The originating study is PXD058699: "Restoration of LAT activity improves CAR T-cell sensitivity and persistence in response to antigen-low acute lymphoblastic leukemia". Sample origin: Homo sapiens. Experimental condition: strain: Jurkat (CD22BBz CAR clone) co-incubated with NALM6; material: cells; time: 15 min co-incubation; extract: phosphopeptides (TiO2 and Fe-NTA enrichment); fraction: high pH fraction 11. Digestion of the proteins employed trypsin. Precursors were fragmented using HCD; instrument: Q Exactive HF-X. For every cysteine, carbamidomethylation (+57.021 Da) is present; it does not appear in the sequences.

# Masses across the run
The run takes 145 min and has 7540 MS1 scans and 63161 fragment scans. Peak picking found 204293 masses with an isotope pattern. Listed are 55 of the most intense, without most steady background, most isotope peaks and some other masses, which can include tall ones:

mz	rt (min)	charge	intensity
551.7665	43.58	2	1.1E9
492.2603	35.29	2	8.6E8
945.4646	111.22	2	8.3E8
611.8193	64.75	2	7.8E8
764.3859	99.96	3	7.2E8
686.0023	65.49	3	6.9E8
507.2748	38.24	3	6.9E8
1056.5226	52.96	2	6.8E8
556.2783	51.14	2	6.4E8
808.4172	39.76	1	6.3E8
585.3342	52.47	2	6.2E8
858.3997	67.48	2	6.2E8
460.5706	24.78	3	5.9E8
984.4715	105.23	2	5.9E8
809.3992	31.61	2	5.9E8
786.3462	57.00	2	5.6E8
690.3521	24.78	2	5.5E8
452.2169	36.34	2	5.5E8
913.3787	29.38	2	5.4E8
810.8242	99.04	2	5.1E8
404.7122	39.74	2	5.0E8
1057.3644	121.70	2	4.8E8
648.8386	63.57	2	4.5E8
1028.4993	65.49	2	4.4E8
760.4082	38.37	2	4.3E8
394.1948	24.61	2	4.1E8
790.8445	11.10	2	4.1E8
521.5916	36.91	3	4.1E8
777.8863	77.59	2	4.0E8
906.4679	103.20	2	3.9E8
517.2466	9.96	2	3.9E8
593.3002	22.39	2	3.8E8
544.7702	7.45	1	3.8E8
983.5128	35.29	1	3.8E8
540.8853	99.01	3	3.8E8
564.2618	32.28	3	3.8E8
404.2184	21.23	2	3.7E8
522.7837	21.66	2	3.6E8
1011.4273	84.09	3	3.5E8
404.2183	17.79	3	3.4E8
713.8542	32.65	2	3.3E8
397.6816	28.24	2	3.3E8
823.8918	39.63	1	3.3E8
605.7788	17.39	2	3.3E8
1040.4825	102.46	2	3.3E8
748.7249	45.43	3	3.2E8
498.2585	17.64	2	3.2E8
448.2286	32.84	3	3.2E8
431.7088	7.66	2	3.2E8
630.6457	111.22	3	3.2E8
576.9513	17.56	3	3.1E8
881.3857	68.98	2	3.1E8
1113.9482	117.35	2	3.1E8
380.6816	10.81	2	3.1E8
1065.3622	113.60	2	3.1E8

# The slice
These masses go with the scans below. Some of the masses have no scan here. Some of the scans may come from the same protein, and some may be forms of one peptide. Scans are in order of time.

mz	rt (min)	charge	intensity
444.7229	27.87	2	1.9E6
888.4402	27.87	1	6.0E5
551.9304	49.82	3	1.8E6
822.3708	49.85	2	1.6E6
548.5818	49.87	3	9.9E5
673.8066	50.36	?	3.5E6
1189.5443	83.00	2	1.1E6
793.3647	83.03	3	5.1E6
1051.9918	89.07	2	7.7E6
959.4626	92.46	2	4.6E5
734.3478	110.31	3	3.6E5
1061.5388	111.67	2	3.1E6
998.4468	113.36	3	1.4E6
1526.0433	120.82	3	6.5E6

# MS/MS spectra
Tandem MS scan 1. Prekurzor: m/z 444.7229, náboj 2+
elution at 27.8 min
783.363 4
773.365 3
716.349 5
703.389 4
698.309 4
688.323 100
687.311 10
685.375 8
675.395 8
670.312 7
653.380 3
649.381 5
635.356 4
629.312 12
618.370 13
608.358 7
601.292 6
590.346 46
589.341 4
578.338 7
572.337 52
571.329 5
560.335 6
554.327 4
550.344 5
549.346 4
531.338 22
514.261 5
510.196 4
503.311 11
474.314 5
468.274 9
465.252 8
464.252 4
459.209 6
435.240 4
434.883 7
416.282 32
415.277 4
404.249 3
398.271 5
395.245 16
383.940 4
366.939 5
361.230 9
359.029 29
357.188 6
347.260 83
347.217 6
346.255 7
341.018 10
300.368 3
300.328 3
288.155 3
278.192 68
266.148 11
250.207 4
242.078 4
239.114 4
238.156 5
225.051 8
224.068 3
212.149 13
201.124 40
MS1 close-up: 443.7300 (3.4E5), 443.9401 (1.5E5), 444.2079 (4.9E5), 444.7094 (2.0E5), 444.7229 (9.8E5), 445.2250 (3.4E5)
ID: SLSSS[Phospho]PVK[Label:2H(4)]
Confidence in the match: 0.99
Close rivals: none found
Peak labels:
201.124: b2
250.207: y2
288.155: b3
347.260: y3
416.282: y4-H3PO4
503.311: y5-H3PO4
514.261: y4
590.346: y6-H3PO4
601.292: y5
670.312: y6-H2O
688.323: y6

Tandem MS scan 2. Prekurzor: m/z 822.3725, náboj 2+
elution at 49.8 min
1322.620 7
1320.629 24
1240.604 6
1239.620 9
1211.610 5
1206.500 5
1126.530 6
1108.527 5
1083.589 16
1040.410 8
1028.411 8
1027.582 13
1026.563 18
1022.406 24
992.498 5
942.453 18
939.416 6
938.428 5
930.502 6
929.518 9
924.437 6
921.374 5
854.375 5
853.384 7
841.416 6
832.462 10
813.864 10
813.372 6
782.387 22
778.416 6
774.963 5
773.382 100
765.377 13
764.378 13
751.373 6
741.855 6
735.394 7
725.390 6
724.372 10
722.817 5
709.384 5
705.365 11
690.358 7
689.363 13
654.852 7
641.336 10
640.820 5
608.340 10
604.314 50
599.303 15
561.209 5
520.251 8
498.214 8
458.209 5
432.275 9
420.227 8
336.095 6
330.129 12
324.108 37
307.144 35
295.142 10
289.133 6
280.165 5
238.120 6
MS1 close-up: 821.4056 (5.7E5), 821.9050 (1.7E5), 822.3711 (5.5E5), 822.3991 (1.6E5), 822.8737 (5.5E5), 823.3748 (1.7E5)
ID: RS[Phospho]PACSSLTPSLCK
Confidence in the match: 0.98
Close rivals: none found
Peak labels:
289.133: y2-H2O
307.144: y2
324.108: b2
336.095: int. S[Phospho]PA
420.227: y3
458.209: int. PSLC
520.251: b10-H3PO4 2+
604.314: y5
705.365: y6
773.382: precursor-H3PO4 2+
813.372: precursor-H2O 2+
813.864: precursor-NH3 2+
921.374: b8-H2O
942.453: b9-H3PO4
992.498: y9
1022.406: b9-H2O
1040.410: b9
1126.530: b11-H3PO4
1206.500: b11-H2O
1239.620: b12-H3PO4
1320.629: y12

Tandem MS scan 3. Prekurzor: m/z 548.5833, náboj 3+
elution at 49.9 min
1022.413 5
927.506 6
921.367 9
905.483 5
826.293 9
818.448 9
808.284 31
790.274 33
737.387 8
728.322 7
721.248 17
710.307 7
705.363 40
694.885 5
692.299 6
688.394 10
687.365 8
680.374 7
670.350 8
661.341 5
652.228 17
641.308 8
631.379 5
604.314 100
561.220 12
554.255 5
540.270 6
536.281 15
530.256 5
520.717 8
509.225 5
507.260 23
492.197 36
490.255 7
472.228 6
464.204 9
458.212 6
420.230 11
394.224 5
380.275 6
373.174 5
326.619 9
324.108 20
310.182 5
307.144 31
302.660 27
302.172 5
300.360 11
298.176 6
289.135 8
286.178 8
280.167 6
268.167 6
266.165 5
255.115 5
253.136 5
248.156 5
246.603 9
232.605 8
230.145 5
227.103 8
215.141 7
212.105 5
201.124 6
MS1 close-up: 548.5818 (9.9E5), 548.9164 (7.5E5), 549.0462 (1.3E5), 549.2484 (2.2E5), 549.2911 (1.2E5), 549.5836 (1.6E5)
Same neutral mass as scan 2, in a different charge state and at about the same time. The peaks in common include scan 2's b2, y2, y3, y5 and y6.
ID: RS[Phospho]PACSSLTPSLCK
Confidence in the match: 0.99
Close rivals: none found
Peak labels:
201.124: int. SL
215.141: int. LT
246.603: b4 2+
280.167: int. PSL-H2O
289.135: y2-H2O
298.176: int. PSL
302.172: int. SLT
302.660: y5 2+
307.144: y2
324.108: b2
326.619: b5 2+
394.224: b4-H3PO4
420.230: y3
458.212: int. PSLC
464.204: a4
492.197: b4
507.260: y4
520.717: b9 2+
554.255: b5-H3PO4
604.314: y5
652.228: b5
705.363: y6
721.248: b6-H2O
728.322: b7-H3PO4
808.284: b7-H2O
818.448: y7
826.293: b7
905.483: y8
921.367: b8-H2O
1022.413: b9-H2O

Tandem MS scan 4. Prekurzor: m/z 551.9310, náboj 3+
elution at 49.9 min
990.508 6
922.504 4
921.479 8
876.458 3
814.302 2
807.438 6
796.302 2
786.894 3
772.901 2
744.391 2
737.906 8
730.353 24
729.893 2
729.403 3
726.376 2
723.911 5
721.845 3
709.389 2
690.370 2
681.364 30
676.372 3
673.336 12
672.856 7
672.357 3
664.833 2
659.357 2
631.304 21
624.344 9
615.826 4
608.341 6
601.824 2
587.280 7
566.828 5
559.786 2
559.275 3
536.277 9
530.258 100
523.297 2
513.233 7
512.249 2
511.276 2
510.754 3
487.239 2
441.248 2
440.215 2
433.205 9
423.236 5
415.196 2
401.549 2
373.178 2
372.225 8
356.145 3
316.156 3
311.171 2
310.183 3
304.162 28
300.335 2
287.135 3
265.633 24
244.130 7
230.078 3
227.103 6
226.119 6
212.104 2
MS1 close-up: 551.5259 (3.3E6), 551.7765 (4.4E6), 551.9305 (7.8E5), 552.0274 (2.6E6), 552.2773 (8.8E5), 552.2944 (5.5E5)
ID: R[Label:13C(6)]SPACSS[Phospho]LTPSLCK[Label:2H(4)]
Confidence in the match: 0.15
Close rivals: R[Label:13C(6)]SPACS[Phospho]SLTPSLCK[Label:2H(4)] - 0.10; R[Label:13C(6)]SPACSSLT[Phospho]PSLCK[Label:2H(4)] - 0.05
Too few site-determining ions to place the modification firmly.
Peak labels (best match):
311.171: y2
511.276: y4
608.341: y5
709.389: y6
814.302: b7-H2O

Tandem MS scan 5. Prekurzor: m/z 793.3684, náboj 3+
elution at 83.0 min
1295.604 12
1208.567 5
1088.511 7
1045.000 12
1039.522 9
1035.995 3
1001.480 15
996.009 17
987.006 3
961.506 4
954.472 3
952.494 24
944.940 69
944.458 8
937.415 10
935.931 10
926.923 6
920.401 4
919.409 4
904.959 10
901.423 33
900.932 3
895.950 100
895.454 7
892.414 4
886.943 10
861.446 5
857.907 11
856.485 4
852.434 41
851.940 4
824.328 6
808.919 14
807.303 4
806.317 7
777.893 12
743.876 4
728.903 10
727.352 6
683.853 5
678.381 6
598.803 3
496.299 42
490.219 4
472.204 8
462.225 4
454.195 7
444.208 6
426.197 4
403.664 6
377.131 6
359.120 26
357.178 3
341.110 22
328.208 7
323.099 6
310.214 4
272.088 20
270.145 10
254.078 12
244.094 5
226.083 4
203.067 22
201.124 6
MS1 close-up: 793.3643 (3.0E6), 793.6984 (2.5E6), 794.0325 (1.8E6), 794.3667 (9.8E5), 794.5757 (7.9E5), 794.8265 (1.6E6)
ID: DSSSLSSCTSGILEER[Label:13C(6)]S[Phospho]PAFR[Label:13C(6)]
Confidence in the match: 0.99
Close rivals: none found
Peak labels:
201.124: int. SL
203.067: b2
272.088: b3-H2O
328.208: y2
359.120: b4-H2O
377.131: b4
472.204: b5-H2O
490.219: b5
496.299: y4
598.803: y9 2+
678.381: y12-H3PO4 2+
683.853: y11 2+
728.903: y13-H3PO4 2+
777.893: y13 2+
808.919: y14-H3PO4 2+
852.434: y15-H3PO4 2+
856.485: y7-H3PO4
857.907: y14 2+
892.414: y15-H2O 2+
895.950: y16-H3PO4 2+
901.423: y15 2+
935.931: y16-H2O 2+
944.940: y16 2+
952.494: y17-H3PO4 2+
954.472: y7
996.009: y18-H3PO4 2+
1001.480: y17 2+
1035.995: y18-H2O 2+
1039.522: y19-H3PO4 2+
1045.000: y18 2+
1088.511: y19 2+

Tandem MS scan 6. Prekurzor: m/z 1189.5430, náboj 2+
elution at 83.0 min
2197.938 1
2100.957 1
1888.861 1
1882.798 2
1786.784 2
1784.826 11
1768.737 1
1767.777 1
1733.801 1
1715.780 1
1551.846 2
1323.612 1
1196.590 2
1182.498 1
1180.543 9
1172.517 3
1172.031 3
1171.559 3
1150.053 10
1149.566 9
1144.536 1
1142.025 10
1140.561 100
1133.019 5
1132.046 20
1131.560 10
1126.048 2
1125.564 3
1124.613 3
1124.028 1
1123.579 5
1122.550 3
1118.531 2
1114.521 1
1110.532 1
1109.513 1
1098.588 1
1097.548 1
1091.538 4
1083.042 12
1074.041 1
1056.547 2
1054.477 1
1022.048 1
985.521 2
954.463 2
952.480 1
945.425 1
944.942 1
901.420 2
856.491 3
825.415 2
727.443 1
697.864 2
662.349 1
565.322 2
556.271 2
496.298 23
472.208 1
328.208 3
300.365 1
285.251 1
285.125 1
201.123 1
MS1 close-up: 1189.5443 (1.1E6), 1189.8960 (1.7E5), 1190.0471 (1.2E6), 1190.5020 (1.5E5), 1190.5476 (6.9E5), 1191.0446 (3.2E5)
The same neutral mass as scan 5, in a different charge state and at about the same time. Recurring here: scan 5's y2, y4, y7, y15 2+ and y16 2+.
ID: DSSSLSSCTSGILEER[Label:13C(6)]S[Phospho]PAFR[Label:13C(6)]
Confidence in the match: 0.99
Close rivals: none found
Peak labels:
201.123: int. SL
328.208: y2
472.208: b5-H2O
496.298: y4
565.322: y5-H3PO4
727.443: y6-H3PO4
825.415: y6
856.491: y7-H3PO4
901.420: y15 2+
944.942: y16 2+
952.480: y17-H3PO4 2+
954.463: y7
985.521: y8-H3PO4
1083.042: y20-H3PO4 2+
1098.588: y9-H3PO4
1132.046: y20 2+
1140.561: precursor-H3PO4 2+
1180.543: precursor-H2O 2+
1182.498: b12
1196.590: y9
1715.780: b16
1784.826: b17-H3PO4
1882.798: b17
1888.861: y16
2197.938: b20

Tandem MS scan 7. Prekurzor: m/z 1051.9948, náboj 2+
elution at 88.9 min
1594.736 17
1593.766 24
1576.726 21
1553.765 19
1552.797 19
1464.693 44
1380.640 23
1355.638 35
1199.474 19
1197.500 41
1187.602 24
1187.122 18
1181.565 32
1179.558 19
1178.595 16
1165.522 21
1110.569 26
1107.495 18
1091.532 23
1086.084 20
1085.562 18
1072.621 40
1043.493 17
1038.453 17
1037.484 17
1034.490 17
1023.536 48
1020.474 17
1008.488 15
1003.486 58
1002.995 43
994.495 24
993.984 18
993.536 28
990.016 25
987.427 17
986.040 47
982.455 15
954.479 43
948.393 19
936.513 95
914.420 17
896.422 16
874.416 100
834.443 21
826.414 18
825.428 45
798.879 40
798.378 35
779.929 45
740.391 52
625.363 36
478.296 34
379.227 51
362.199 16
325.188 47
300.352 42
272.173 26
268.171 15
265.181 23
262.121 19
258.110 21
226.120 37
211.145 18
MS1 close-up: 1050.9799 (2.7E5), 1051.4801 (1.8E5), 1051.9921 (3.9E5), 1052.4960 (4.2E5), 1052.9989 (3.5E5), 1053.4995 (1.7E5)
ID: LGLQEGS[Phospho]NNSSPVDFVNNK[Label:2H(4)]
Confidence in the match: 0.80
Close rivals: LGLQEGSNNSS[Phospho]PVDFVNNK[Label:2H(4)] - 0.10; LGLQEGSNNS[Phospho]SPVDFVNNK[Label:2H(4)] - 0.10
Too few site-determining ions to place the modification firmly.
Peak labels (best match):
265.181: y2
362.199: y3-NH3
379.227: y3
478.296: y4
625.363: y5
740.391: y6
936.513: y8
982.455: b10-H3PO4
1002.995: precursor-H3PO4 2+
1023.536: y9
1043.493: precursor-NH3 2+
1110.569: y10
1380.640: b14-H3PO4
1464.693: y14-H3PO4
1593.766: y15-H3PO4

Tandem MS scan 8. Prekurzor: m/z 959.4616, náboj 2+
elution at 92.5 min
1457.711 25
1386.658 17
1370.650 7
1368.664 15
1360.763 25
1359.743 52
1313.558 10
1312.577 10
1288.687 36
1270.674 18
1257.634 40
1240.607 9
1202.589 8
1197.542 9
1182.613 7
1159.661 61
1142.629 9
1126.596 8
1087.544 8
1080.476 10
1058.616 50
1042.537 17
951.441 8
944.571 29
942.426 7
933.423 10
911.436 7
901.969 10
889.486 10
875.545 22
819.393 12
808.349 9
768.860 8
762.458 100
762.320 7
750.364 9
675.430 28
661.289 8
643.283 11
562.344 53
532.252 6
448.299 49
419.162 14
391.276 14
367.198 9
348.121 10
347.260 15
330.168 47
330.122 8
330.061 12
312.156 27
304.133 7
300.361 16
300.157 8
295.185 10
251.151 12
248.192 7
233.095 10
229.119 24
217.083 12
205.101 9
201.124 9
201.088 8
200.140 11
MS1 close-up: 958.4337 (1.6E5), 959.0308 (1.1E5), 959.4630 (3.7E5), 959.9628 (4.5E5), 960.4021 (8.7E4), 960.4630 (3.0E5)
ID: LDTMAETNS[Phospho]ISLNGPLR[Label:13C(6)]
Confidence in the match: 0.99
Close rivals: none found
Peak labels:
201.088: int. AE
201.124: a2
205.101: int. TM-CO
217.083: int. DT
229.119: b2
233.095: int. TM
304.133: int. TMA
312.156: b3-H2O
330.168: b3
348.121: int. DTM
391.276: y3
419.162: int. DTMA
448.299: y4
532.252: b5
562.344: y5
643.283: b6-H2O
661.289: b6
675.430: y6
762.458: y7
875.545: y8
944.571: y9-H3PO4
1042.537: y9
1058.616: y10-H3PO4
1159.661: y11-H3PO4
1240.607: y11-NH3
1257.634: y11
1288.687: y12-H3PO4
1359.743: y13-H3PO4
1368.664: y12-H2O
1386.658: y12
1457.711: y13

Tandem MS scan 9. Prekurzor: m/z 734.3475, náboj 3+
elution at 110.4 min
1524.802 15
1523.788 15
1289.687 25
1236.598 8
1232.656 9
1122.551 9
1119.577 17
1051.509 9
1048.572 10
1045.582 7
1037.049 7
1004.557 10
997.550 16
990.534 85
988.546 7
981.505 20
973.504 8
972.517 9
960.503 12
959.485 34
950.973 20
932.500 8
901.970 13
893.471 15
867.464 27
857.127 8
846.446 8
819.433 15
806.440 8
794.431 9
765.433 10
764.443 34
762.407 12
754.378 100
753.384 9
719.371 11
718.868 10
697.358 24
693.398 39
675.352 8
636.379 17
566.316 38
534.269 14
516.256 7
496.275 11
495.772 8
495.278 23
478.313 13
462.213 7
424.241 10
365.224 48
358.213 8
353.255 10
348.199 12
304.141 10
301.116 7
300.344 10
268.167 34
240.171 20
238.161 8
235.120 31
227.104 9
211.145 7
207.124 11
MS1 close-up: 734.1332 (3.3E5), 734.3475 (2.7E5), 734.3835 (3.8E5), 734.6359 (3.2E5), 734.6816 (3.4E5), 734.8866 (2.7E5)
ID: GQDFLR[Label:13C(6)]AS[Phospho]QMNLGMAAWGR[Label:13C(6)]
Confidence in the match: 0.99
Close rivals: none found
Peak labels:
238.161: y2
301.116: b3
424.241: y3
495.278: y4
566.316: y5
697.358: y6
754.378: y7
794.431: b7
867.464: y8
901.970: y16-H3PO4 2+
959.485: y17-H3PO4 2+
981.505: y9
1122.551: b10-H3PO4
1236.598: b11-H3PO4

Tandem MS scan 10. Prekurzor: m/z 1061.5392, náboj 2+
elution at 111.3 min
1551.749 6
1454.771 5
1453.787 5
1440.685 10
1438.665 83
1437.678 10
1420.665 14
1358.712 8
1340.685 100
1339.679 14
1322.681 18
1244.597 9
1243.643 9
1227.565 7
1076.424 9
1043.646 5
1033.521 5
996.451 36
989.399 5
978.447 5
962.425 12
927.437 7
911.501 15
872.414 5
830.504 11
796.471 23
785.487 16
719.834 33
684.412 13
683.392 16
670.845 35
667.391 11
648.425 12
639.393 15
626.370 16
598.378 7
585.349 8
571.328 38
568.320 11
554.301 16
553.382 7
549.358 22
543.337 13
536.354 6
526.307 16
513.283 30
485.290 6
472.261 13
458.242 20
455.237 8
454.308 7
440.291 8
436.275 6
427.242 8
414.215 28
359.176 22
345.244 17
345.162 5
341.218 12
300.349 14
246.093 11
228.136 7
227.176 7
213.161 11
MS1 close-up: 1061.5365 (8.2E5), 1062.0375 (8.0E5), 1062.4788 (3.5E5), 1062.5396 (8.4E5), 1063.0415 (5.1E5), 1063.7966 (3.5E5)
ID: LVMNLLPPCSS[Phospho]PSTISPPK[Label:2H(4)]
Confidence in the match: 0.50
Close rivals: LVMNLLPPCSSPSTIS[Phospho]PPK[Label:2H(4)] - 0.25; LVMNLLPPCS[Phospho]SPSTISPPK[Label:2H(4)] - 0.10
Too few site-determining ions to place the modification firmly.
Peak labels (best match):
213.161: b2
227.176: int. LL
228.136: int. NL
246.093: int. MN
341.218: int. NLL
345.162: int. VMN
345.244: y3
359.176: int. MNL
458.242: b4
472.261: int. MNLL
543.337: a5
554.301: b5-NH3
571.328: b5
667.391: b6-NH3
670.845: y13-H3PO4 2+
684.412: b6
719.834: y13 2+
830.504: y8
1243.643: y12-H3PO4
1340.685: y13-H3PO4
1420.665: y13-H2O
1438.665: y13
1551.749: y14

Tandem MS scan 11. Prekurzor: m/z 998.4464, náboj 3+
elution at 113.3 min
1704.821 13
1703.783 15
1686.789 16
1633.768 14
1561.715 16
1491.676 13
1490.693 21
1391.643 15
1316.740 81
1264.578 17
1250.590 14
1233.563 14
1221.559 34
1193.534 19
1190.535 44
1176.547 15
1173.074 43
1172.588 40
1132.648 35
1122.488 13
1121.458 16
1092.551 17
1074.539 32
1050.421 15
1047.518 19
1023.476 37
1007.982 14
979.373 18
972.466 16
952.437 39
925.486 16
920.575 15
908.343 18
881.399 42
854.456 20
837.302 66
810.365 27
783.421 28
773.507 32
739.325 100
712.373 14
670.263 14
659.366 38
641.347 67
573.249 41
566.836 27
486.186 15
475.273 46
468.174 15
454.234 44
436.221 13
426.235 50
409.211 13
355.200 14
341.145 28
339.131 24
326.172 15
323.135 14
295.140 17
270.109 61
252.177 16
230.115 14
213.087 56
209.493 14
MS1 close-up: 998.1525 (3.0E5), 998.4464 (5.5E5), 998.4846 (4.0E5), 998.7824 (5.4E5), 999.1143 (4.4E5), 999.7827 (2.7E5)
ID: AGPDLPSLPSHALEDEGWAAAAPS[Phospho]PGS[Phospho]AR[Label:13C(6)]
Confidence in the match: 0.90
Close rivals: none found
Peak labels:
252.177: y2
270.109: int. GPD
323.135: b4-H2O
326.172: int. PDL
341.145: b4
426.235: a5
436.221: b5-H2O
454.234: b5
475.273: y5-H3PO4
573.249: y5
739.325: y7-H3PO4
810.365: y8-H3PO4
837.302: y7
881.399: y9-H3PO4
908.343: y8
952.437: y10-H3PO4
972.466: b19 2+
979.373: y9
1007.982: b20 2+
1023.476: y11-H3PO4
1050.421: y10
1121.458: y11
1221.559: y24-H3PO4 2+
1686.789: b17

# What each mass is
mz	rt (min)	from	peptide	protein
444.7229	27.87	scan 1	SLSSS[Phospho]PVK[Label:2H(4)]	CDC42EP4
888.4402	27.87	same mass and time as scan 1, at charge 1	SLSSS[Phospho]PVK[Label:2H(4)]	CDC42EP4
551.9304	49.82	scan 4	R[Label:13C(6)]SPACSS[Phospho]LTPSLCK[Label:2H(4)] (only a guess)	SPAG5, if the peptide is right
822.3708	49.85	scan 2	RS[Phospho]PACSSLTPSLCK	SPAG5
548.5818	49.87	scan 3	RS[Phospho]PACSSLTPSLCK	SPAG5
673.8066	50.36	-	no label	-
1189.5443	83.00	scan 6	DSSSLSSCTSGILEER[Label:13C(6)]S[Phospho]PAFR[Label:13C(6)]	CDC42EP4
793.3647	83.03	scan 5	DSSSLSSCTSGILEER[Label:13C(6)]S[Phospho]PAFR[Label:13C(6)]	CDC42EP4
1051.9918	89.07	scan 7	LGLQEGS[Phospho]NNSSPVDFVNNK[Label:2H(4)] (site uncertain)	SPAG5
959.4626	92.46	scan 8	LDTMAETNS[Phospho]ISLNGPLR[Label:13C(6)]	SPAG5
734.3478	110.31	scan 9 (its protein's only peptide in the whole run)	GQDFLR[Label:13C(6)]AS[Phospho]QMNLGMAAWGR[Label:13C(6)]	PKN3 (rests on one peptide)
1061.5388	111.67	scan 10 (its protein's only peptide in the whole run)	LVMNLLPPCSS[Phospho]PSTISPPK[Label:2H(4)] (site uncertain)	PKN3 (rests on one peptide)
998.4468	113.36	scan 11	AGPDLPSLPSHALEDEGWAAAAPS[Phospho]PGS[Phospho]AR[Label:13C(6)]	CDC42EP4
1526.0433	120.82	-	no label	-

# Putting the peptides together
- Scans 1, 5, 6 and 11: 3 peptides of Cdc42 effector protein 4 (CDC42EP4, Q9H3Q1). These scans cover residues 138-145, 269-297 and 306-326 of its 356 residues.
- Scans 2, 3, 7 and 8: 3 peptides of Sperm-associated antigen 5 (SPAG5, Q96R06). These scans cover residues 42-74 and 149-165 of its 1193 residues. Scan 4 may belong here too.
- Scans 9 and 10: 2 peptides of Serine/threonine-protein kinase N3 (PKN3, Q6P5Z2). These scans cover residues 438-475 of its 889 residues.